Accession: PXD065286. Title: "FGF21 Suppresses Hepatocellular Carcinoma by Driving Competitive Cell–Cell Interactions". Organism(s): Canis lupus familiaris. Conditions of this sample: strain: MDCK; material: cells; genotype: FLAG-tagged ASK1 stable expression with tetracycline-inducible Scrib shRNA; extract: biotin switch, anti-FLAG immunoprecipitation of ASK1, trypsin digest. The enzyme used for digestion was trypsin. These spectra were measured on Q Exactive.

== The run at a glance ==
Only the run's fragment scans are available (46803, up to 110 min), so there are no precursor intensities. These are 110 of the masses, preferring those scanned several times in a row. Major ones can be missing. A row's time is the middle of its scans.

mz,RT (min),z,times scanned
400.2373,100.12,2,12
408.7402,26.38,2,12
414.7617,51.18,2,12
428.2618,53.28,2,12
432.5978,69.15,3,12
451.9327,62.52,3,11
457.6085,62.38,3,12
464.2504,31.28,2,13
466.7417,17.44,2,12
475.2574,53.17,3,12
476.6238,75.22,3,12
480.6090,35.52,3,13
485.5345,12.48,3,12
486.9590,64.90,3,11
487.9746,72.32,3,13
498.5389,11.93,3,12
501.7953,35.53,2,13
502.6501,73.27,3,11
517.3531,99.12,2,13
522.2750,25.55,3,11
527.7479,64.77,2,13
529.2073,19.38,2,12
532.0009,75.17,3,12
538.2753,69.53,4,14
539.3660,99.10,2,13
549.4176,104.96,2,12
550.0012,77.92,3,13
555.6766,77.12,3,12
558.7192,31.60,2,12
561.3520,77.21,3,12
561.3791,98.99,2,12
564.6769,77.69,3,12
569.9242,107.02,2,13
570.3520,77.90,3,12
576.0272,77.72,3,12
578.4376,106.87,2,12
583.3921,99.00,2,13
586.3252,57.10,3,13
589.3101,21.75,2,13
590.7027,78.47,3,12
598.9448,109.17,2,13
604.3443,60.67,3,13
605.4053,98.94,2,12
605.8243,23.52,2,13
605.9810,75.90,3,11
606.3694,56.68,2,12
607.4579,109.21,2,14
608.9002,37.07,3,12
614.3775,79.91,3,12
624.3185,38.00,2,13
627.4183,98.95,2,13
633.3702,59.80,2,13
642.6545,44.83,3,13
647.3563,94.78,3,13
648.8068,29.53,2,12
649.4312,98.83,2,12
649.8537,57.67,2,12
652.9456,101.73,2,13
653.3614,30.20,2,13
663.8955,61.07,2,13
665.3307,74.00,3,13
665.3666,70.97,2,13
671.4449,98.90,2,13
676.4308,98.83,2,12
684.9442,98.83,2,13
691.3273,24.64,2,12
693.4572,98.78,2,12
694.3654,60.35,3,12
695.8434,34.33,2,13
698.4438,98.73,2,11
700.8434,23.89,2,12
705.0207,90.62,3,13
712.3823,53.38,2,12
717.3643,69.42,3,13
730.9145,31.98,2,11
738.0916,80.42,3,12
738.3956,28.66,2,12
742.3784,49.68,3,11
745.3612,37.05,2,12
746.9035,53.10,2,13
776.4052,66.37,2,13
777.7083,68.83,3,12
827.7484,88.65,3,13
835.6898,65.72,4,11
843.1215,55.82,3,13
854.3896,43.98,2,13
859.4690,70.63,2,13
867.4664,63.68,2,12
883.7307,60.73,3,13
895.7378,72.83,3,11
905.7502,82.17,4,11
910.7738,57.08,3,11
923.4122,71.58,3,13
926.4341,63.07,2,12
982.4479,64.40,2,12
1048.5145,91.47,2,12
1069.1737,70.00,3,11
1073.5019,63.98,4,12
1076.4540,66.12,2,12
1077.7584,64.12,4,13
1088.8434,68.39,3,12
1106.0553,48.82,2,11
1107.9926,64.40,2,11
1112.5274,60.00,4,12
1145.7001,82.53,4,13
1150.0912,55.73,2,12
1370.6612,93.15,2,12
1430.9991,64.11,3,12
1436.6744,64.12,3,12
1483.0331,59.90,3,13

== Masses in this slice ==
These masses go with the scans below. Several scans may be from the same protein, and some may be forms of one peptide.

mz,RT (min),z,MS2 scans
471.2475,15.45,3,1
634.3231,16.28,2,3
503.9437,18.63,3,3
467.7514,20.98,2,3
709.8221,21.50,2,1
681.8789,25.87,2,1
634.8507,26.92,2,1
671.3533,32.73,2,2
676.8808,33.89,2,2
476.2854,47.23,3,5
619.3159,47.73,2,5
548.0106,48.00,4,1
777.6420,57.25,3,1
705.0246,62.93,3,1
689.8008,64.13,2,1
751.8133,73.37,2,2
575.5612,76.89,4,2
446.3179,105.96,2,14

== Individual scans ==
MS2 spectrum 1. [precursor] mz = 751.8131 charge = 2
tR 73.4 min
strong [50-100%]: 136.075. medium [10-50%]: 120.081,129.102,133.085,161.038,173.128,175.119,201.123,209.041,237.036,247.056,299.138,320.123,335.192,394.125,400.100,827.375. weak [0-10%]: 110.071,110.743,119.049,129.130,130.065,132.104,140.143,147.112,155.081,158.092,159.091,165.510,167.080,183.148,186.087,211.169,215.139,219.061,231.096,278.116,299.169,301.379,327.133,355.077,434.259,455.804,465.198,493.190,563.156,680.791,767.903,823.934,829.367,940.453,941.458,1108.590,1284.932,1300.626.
ID: SC[+45.9877]YYLPC[+45.9877]FVTSK, 0.90
Protein: Metalloproteinase inhibitor 3 (TIMP-3, J7I8M6)
Fragment matches: 136.075 (immonium Y); 173.128 (internal VT-CO); 827.375 (y7); 120.081 (immonium F); 394.125 (internal PC[+45.9877]F); 129.102 (y1-H2O); 400.100 (b3); 299.138 (internal YY-CO); 335.192 (y3); 209.041 (a2); 237.036 (b2); 247.056 (internal PC[+45.9877]); 201.123 (internal VT); 493.190 (internal PC[+45.9877]FV); 327.133 (internal YY); 941.458 (y8 isotope); 940.453 (y8); 434.259 (y4); 147.112 (y1); 219.061 (internal PC[+45.9877]-CO); 563.156 (b4)

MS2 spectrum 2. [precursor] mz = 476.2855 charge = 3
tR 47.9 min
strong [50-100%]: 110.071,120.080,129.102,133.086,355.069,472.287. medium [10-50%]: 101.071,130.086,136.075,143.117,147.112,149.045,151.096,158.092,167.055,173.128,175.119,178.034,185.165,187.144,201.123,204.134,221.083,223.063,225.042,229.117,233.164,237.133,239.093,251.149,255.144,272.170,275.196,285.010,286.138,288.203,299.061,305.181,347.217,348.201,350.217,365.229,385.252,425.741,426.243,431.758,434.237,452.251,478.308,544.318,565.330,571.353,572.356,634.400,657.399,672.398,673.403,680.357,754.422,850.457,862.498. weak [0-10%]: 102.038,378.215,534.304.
ID: TVLWAALLSSPLR, 0.85; or something unlisted, 0.15
Protein: Ephrin-A4 (EFNA4, A0A8C0PRQ5)
Fragment matches: 472.287 (y4); 201.123 (b2); 175.119 (y1); 173.128 (a2); 158.092 (y1-NH3); 288.203 (y2); 672.398 (y6); 385.252 (y3)

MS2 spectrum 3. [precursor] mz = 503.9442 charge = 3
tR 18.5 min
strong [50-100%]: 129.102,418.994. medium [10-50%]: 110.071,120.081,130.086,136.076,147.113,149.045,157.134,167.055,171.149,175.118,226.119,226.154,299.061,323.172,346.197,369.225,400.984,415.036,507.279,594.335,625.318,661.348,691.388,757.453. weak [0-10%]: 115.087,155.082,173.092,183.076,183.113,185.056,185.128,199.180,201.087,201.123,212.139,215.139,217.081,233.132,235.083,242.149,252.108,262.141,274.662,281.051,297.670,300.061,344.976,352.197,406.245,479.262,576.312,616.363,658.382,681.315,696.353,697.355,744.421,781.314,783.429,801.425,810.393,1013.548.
ID: EAAPKPPQPPQPPR, 0.90
Protein: Dpy-19 like C-mannosyltransferase 1 (A0A8C0YTD9)
Fragment matches: 691.388 (b7); 594.335 (b6); 346.197 (b7^2); 507.279 (b10^2); 369.225 (y3); 175.118 (y1); 323.172 (internal PPQ); 576.312 (b6-H2O); 201.087 (b2); 173.092 (a2); 1013.548 (b10); 479.262 (b5-H2O); 352.197 (y3-NH3); 297.670 (b6^2); 183.076 (b2-H2O); 801.425 (b8-H2O)

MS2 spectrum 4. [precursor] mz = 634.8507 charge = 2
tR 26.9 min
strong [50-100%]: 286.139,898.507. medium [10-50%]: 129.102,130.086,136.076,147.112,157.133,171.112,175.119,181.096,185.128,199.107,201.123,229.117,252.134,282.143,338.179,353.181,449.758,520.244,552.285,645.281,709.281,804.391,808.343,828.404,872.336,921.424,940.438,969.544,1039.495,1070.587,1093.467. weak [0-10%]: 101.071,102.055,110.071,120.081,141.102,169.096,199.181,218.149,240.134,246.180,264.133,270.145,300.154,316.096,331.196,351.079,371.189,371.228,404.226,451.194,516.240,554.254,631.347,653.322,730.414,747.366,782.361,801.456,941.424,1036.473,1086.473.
ID: TPTAPAVNLAGTR, 0.99
Protein: Serine/arginine repetitive matrix 2 (SRRM2, A0A8C0T621)
Fragment matches: 898.507 (y9); 171.112 (a2); 199.107 (b2); 175.119 (y1); 969.544 (y10); 449.758 (y9^2); 282.143 (b3-H2O); 1070.587 (y11); 181.096 (b2-H2O); 252.134 (internal PTA-H2O); 353.181 (b4-H2O); 300.154 (b3); 801.456 (y8); 240.134 (internal APA); 270.145 (internal PTA); 631.347 (y6); 730.414 (y7); 371.189 (b4); 404.226 (y4)

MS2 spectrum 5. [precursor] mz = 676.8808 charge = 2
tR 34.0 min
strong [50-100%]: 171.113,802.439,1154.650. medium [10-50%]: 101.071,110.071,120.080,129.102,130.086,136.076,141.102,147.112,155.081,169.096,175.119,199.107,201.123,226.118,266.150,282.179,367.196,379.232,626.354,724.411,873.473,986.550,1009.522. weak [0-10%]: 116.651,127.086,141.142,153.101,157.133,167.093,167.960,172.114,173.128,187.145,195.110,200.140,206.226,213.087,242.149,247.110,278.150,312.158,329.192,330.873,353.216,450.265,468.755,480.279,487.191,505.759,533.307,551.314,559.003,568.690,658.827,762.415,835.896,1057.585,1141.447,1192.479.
ID: TPPALAPASLTSAR, 0.99
Protein: Serine/arginine repetitive matrix 2 (SRRM2, A0A8C0T621)
Fragment matches: 802.439 (y8); 1154.650 (y12); 171.113 (a2); 873.473 (y9); 175.119 (y1); 199.107 (b2); 626.354 (y13^2); 169.096 (internal PA); 282.179 (internal PAL); 986.550 (y10); 141.102 (internal PA-CO); 266.150 (internal PPA); 379.232 (internal PPAL); 201.123 (internal SL); 367.196 (b4); 353.216 (internal PALA); 1057.585 (y11); 533.307 (b6-H2O); 480.279 (b5); 278.150 (b3-H2O); 450.265 (internal PPALA); 173.128 (internal SL-CO); 551.314 (b6); 172.114 (a2 isotope); 195.110 (internal PP)

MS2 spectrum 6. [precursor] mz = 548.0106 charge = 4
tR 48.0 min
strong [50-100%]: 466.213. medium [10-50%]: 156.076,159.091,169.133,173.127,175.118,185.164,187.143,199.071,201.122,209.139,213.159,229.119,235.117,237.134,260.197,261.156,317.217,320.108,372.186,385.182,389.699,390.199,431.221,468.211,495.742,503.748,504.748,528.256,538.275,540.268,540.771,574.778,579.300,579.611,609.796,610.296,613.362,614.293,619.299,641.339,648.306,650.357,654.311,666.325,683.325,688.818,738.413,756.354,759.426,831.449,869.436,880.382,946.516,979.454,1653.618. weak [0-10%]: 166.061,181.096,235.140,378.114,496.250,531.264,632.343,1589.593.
ID: MPHVQYIHTEASESLC[+45.9877]GLK, 0.90
Protein: Metalloproteinase inhibitor 3 (TIMP-3, J7I8M6)
Fragment matches: 466.213 (y4); 666.325 (y6); 317.217 (y3); 579.300 (y5); 654.311 (b11^2); 869.436 (b7); 688.818 (b12-H2O^2); 468.211 (y9-H2O^2); 610.296 (b10-H2O^2 isotope); 528.256 (internal HVQY); 260.197 (y2); 756.354 (b6); 503.748 (b8^2); 320.108 (internal LC[+45.9877]G); 609.796 (b10-H2O^2)

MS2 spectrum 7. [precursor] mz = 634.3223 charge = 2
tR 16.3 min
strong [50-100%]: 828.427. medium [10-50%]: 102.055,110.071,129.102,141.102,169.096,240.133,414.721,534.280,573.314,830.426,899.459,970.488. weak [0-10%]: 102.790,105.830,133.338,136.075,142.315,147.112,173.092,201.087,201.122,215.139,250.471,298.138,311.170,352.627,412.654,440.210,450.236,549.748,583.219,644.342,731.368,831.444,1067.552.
ID: AEPAAPSAGGGLGGR, 0.99
Protein: Dpy-19 like C-mannosyltransferase 1 (A0A8C0YTD9)
Fragment matches: 828.427 (y10); 240.133 (internal PAA); 169.096 (internal PA); 414.721 (y10^2); 141.102 (internal PA-CO); 899.459 (y11); 534.280 (y13^2); 970.488 (y12); 102.055 (immonium E); 573.314 (y7); 644.342 (y8); 731.368 (y9); 1067.552 (y13); 298.138 (b3); 450.236 (y11^2); 440.210 (b5); 201.087 (b2); 173.092 (a2)

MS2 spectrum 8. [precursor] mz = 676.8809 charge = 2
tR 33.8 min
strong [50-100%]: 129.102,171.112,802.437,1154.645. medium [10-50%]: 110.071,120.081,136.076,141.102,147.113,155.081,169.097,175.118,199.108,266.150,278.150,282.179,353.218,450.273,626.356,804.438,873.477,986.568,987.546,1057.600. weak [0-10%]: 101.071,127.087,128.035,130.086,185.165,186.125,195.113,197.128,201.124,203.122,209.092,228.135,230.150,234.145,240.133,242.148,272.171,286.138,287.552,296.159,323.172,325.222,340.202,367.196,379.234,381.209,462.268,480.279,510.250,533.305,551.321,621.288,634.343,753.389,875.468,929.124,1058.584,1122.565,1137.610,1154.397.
The same precursor as scan 5 and at about the same time. Shared peaks include scan 5's b6, y1, y8, y9, y10, y11, y12 and y13^2.
ID: TPPALAPASLTSAR, 0.99
Protein: Serine/arginine repetitive matrix 2 (SRRM2, A0A8C0T621)
Fragment matches: 802.437 (y8); 1154.645 (y12); 171.112 (a2); 873.477 (y9); 626.356 (y13^2); 199.108 (b2); 169.097 (internal PA); 986.568 (y10); 282.179 (internal PAL); 1057.600 (y11); 175.118 (y1); 141.102 (internal PA-CO); 266.150 (internal PPA); 278.150 (b3-H2O); 450.273 (internal PPALA); 353.218 (internal PALA); 367.196 (b4); 379.234 (internal PPAL); 201.124 (internal SL); 533.305 (b6-H2O); 551.321 (b6); 480.279 (b5); 462.268 (b5-H2O); 240.133 (internal APA); 195.113 (internal PP); 296.159 (b3); 1137.610 (y12-NH3); 634.343 (y6)

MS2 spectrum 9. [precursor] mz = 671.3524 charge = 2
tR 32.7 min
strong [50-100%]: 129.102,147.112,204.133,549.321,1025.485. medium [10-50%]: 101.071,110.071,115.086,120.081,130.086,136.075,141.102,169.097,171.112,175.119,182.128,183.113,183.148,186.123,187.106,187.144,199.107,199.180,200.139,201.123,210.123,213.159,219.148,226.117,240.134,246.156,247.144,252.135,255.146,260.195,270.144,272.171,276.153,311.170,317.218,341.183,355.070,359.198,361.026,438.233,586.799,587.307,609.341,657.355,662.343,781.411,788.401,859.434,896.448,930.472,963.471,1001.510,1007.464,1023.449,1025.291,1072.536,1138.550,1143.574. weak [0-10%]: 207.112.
ID: TPAAAAAMNLASPR, 0.99
Protein: Serine/arginine repetitive matrix 2 (SRRM2, A0A8C0T621)
Fragment matches: 930.472 (y9); 270.144 (b3); 199.107 (b2); 240.134 (internal PAA); 1001.510 (y10); 1072.536 (y11); 859.434 (y8); 341.183 (b4); 788.401 (y7); 1143.574 (y12); 171.112 (a2); 252.135 (b3-H2O); 175.119 (y1); 255.146 (y2-NH3); 662.343 (p-H2O^2); 359.198 (y3); 272.171 (y2); 657.355 (y6); 311.170 (internal PAAA)

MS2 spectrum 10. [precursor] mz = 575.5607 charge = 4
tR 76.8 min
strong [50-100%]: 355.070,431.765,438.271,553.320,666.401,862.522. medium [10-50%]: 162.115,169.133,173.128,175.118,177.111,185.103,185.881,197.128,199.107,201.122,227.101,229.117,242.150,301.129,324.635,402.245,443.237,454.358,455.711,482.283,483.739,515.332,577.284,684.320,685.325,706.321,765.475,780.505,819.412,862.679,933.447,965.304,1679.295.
ID: YHYELLNYIDLPVLAIHGR, 0.99
Protein: ATP-dependent RNA helicase (A0A8C0RNX2)
Fragment matches: 666.401 (y6); 862.522 (y8); 553.320 (y5); 431.765 (y8^2); 169.133 (internal PV-CO); 197.128 (internal PV); 201.122 (internal ID-CO); 301.129 (b2); 482.283 (y4); 765.475 (y7); 933.447 (b7); 706.321 (b5); 819.412 (b6); 175.118 (y1); 229.117 (internal ID); 185.103 (y3^2)

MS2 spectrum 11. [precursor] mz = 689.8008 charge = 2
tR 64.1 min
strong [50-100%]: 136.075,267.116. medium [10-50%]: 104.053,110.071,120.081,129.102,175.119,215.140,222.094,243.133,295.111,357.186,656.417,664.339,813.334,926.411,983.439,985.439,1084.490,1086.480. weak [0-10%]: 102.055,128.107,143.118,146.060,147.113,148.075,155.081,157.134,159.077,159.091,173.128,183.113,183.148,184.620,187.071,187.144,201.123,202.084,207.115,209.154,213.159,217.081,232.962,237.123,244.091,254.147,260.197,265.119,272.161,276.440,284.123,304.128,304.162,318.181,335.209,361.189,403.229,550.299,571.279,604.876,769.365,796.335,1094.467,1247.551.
ID: MYTGLC[+45.9877]NFVER, 0.90
Protein: Metalloproteinase inhibitor 3 (TIMP-3, J7I8M6)
Fragment matches: 267.116 (a2); 136.075 (immonium Y); 1084.490 (y9); 983.439 (y8); 813.334 (y6); 175.119 (y1); 120.081 (immonium F); 104.053 (immonium M); 295.111 (b2); 664.339 (y5); 926.411 (y7); 304.162 (y2); 1247.551 (y10); 403.229 (y3); 237.123 (internal YT-CO); 550.299 (y4); 102.055 (immonium E); 159.077 (internal TG); 265.119 (internal YT); 361.189 (internal NFV); 272.161 (internal TGL); 254.147 (internal TGL-H2O)

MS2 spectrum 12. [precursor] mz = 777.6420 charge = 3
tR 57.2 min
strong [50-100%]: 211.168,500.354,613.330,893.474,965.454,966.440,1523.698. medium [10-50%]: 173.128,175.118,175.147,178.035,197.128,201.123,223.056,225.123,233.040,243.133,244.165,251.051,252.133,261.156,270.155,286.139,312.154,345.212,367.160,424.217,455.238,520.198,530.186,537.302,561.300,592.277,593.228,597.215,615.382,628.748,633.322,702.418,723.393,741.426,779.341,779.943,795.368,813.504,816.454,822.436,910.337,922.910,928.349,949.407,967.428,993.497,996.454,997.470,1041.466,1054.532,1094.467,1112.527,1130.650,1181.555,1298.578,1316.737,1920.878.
ID: C[+45.9877]TC[+45.9877]SPSHPQDAFC[+45.9877]NSDIVIR, 0.90
Protein: Metalloproteinase inhibitor 3 (TIMP-3, J7I8M6)
Fragment matches: 1523.698 (y13); 965.454 (y8); 500.354 (y4); 966.440 (y17^2); 223.056 (a2); 175.118 (y1); 251.051 (b2); 615.382 (y5); 702.418 (y6); 816.454 (y7); 233.040 (b2-H2O); 1298.578 (y11); 1112.527 (y9); 922.910 (y16^2); 592.277 (y10^2)

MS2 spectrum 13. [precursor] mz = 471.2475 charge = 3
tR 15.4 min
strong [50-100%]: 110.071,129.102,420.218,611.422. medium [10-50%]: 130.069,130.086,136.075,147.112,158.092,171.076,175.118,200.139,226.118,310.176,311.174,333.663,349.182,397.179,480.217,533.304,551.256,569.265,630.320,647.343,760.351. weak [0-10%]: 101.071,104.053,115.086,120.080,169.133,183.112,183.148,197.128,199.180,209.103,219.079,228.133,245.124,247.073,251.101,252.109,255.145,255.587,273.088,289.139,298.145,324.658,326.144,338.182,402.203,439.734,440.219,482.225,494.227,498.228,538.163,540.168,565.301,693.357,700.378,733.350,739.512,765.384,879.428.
ID: STHATAPVNIASSR, 0.99
Protein: Serine/arginine repetitive matrix 2 (SRRM2, A0A8C0T621)
Fragment matches: 110.071 (immonium H); 420.218 (y4); 569.265 (b6); 175.118 (y1); 647.343 (y6); 551.256 (b6-H2O); 349.182 (y3); 533.304 (y5); 200.139 (internal NI-CO); 171.076 (b2-H2O); 333.663 (b7^2); 630.320 (y6-NH3); 480.217 (b5-H2O); 158.092 (y1-NH3); 397.179 (b4); 169.133 (internal PV-CO); 324.658 (b7-H2O^2); 245.124 (y2-NH3); 498.228 (b5); 228.133 (internal NI); 879.428 (b9); 209.103 (internal HA); 402.203 (y4-H2O); 765.384 (b8); 440.219 (b9^2); 326.144 (b3); 197.128 (internal PV)

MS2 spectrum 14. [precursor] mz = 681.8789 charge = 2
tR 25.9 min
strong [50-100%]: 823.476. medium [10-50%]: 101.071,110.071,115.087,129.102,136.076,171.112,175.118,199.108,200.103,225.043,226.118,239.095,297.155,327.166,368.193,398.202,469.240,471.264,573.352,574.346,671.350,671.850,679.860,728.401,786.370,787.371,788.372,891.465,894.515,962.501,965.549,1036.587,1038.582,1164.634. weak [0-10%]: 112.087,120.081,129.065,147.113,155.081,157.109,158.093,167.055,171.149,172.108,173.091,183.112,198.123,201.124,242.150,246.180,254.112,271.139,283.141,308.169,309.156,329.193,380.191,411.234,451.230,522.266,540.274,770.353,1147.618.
ID: TPQAAAPANLVGPR, 0.99
Protein: Serine/arginine repetitive matrix 2 (SRRM2, A0A8C0T621)
Fragment matches: 823.476 (y8); 965.549 (y10); 894.515 (y9); 226.118 (internal PQ); 1036.587 (y11); 101.071 (immonium Q); 175.118 (y1); 171.112 (a2); 297.155 (internal PQA); 398.202 (b4); 1164.634 (y12); 469.240 (b5); 368.193 (internal PQAA); 199.108 (b2); 200.103 (internal QA); 327.166 (b3); 155.081 (internal GP); 283.141 (internal PAN); 309.156 (b3-H2O); 522.266 (b6-H2O); 198.123 (internal PQ-CO); 451.230 (b5-H2O); 329.193 (y3); 411.234 (y4-NH3); 157.109 (y1-H2O); 1147.618 (y12-NH3); 172.108 (internal QA-CO); 112.087 (immonium R-NH3); 158.093 (y1-NH3); 271.139 (internal QAA); 540.274 (b6); 380.191 (b4-H2O)

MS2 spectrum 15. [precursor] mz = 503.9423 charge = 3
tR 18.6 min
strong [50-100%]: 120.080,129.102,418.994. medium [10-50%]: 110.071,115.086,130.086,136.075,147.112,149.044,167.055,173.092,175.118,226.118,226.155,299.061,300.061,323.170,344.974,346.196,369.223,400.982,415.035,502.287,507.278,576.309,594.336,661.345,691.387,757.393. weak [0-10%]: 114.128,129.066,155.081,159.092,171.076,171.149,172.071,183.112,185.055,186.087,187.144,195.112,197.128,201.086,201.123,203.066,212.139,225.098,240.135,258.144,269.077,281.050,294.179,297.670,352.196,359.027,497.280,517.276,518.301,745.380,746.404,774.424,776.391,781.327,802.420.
The same precursor as scan 3 and at about the same time. Shared peaks include that scan's b2, b6, b6^2, b7, b7^2, b10^2, y1 and y3.
ID: EAAPKPPQPPQPPR, 0.99
Protein: Dpy-19 like C-mannosyltransferase 1 (A0A8C0YTD9)
Fragment matches: 691.387 (b7); 507.278 (b10^2); 594.336 (b6); 175.118 (y1); 369.223 (y3); 346.196 (b7^2); 173.092 (a2); 576.309 (b6-H2O); 240.135 (b5-H2O^2); 497.280 (b5); 352.196 (y3-NH3); 297.670 (b6^2); 201.086 (b2); 802.420 (b8-NH3)

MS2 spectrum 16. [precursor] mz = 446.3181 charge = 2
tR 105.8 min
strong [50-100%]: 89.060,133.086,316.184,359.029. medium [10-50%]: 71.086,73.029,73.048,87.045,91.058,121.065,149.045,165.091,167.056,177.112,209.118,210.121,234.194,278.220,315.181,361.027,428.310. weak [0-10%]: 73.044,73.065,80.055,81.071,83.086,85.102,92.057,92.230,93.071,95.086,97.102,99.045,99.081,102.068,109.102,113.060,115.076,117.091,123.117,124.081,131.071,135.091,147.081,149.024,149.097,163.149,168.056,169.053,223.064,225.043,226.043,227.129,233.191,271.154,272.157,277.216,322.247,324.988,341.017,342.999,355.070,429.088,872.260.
ID: unknown

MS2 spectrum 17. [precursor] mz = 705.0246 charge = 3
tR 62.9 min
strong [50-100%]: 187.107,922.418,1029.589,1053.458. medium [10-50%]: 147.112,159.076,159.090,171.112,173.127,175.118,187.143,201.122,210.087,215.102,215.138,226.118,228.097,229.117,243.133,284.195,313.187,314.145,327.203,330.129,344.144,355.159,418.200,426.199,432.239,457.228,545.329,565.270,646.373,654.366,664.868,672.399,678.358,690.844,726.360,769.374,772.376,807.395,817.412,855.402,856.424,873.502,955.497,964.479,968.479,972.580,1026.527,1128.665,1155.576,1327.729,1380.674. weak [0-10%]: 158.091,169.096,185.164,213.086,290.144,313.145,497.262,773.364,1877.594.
ID: no reliable match

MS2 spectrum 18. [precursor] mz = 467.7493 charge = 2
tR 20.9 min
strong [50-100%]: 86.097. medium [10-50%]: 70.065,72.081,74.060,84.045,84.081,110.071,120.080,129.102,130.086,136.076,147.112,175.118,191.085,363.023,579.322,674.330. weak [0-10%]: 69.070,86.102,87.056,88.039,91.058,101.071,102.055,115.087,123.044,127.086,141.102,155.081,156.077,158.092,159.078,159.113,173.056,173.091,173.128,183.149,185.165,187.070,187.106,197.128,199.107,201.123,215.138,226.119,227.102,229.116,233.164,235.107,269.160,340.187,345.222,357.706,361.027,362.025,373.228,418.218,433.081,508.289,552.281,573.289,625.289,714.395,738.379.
ID: not identified

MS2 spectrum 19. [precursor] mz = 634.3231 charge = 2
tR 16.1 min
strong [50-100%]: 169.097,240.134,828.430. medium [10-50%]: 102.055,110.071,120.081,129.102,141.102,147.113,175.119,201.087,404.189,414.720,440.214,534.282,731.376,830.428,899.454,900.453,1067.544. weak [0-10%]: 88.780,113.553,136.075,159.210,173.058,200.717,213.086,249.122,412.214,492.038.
The same precursor as scan 7 and at about the same time. Shared peaks include that scan's b2, b5, y9, y10, y10^2, y13 and y13^2.
ID: AEPAAPSAGGGLGGR, 0.90
Protein: Dpy-19 like C-mannosyltransferase 1 (A0A8C0YTD9)
Fragment matches: 828.430 (y10); 240.134 (internal PAA); 414.720 (y10^2); 731.376 (y9); 102.055 (immonium E); 175.119 (y1); 440.214 (b5); 201.087 (b2); 1067.544 (y13); 534.282 (y13^2)

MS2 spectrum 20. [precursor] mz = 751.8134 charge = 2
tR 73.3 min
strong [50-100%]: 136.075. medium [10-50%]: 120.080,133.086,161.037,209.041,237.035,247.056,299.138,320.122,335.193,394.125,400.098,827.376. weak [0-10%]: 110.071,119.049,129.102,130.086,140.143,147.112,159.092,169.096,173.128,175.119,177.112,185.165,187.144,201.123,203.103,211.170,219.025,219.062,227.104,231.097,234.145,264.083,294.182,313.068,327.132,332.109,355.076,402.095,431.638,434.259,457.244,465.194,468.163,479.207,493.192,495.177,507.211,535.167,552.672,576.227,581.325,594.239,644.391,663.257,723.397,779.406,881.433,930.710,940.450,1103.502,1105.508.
The same precursor as scan 1 and at about the same time. Shared peaks include scan 1's b2, b3, y1, y3, y4, y7 and y8.
ID: SC[+45.9877]YYLPC[+45.9877]FVTSK, 0.90
Protein: Metalloproteinase inhibitor 3 (TIMP-3, J7I8M6)
Fragment matches: 136.075 (immonium Y); 827.376 (y7); 400.098 (b3); 394.125 (internal PC[+45.9877]F); 299.138 (internal YY-CO); 120.080 (immonium F); 237.035 (b2); 209.041 (a2); 335.193 (y3); 247.056 (internal PC[+45.9877]); 940.450 (y8); 493.192 (internal PC[+45.9877]FV); 129.102 (y1-H2O); 327.132 (internal YY); 147.112 (y1); 434.259 (y4); 581.325 (y5); 234.145 (y2); 173.128 (internal VT-CO); 219.062 (internal PC[+45.9877]-CO); 313.068 (internal C[+45.9877]Y); 594.239 (internal PC[+45.9877]FVT); 507.211 (internal LPC[+45.9877]F); 219.025 (b2-H2O); 130.086 (y1-NH3); 201.123 (internal VT)

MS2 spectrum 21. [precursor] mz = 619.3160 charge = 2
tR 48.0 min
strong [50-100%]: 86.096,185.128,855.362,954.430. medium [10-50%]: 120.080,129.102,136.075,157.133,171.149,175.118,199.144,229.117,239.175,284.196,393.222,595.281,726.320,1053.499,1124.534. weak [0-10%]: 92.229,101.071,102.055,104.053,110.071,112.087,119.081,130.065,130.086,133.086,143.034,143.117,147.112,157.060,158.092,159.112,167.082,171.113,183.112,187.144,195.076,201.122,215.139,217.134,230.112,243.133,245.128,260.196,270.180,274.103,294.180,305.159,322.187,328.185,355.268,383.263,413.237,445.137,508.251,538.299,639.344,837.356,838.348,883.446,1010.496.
ID: unidentified

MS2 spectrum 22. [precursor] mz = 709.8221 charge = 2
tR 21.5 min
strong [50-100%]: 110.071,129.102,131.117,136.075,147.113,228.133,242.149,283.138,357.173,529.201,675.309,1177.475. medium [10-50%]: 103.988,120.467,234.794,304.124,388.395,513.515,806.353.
ID: LQNAADMPANMDK, 0.90
Protein: Cytosolic purine 5'-nucleotidase (NT5C2, A0A8C0TMT7)
Fragment matches: 675.309 (y6); 129.102 (y1-H2O); 242.149 (b2); 147.113 (y1); 283.138 (internal PAN); 806.353 (y7)

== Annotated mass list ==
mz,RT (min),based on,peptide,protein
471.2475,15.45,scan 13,STHATAPVNIASSR,SRRM2
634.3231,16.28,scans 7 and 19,AEPAAPSAGGGLGGR,Dpy-19 like C-mannosyltransferase 1 (A0A8C0YTD9)
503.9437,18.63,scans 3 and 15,EAAPKPPQPPQPPR,Dpy-19 like C-mannosyltransferase 1 (A0A8C0YTD9)
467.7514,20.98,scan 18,unassigned,-
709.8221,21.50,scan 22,LQNAADMPANMDK,NT5C2
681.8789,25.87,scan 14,TPQAAAPANLVGPR,SRRM2
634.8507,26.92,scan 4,TPTAPAVNLAGTR,SRRM2
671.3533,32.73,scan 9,TPAAAAAMNLASPR,SRRM2
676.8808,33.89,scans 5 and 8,TPPALAPASLTSAR,SRRM2
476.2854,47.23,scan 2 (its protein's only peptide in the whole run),TVLWAALLSSPLR,EFNA4 (rests on one peptide)
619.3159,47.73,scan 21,unassigned,-
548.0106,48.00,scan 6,MPHVQYIHTEASESLC[+45.9877]GLK,TIMP-3
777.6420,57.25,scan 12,C[+45.9877]TC[+45.9877]SPSHPQDAFC[+45.9877]NSDIVIR,TIMP-3
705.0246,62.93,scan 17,unassigned,-
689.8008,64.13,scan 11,MYTGLC[+45.9877]NFVER,TIMP-3
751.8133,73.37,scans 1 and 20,SC[+45.9877]YYLPC[+45.9877]FVTSK,TIMP-3
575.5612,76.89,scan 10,YHYELLNYIDLPVLAIHGR,ATP-dependent RNA helicase (A0A8C0RNX2)
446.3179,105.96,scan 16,unassigned,-

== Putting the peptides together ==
- Scans 1, 6, 11, 12 and 20: 4 peptides of Metalloproteinase inhibitor 3 (TIMP-3, J7I8M6). These scans cover residues 1-20, 53-71, 90-100 and 126-137 of its 188 residues.
- Scans 3, 7, 15 and 19: 2 peptides of Dpy-19 like C-mannosyltransferase 1 (A0A8C0YTD9). These scans cover residues 11-24 and 63-77 of its 751 residues.
- Scans 4, 5, 8, 9, 13 and 14: 5 peptides of Serine/arginine repetitive matrix 2 (SRRM2, A0A8C0T621). These scans cover residues 2248-2261, 2276-2288 and 2316-2357 of its 2747 residues.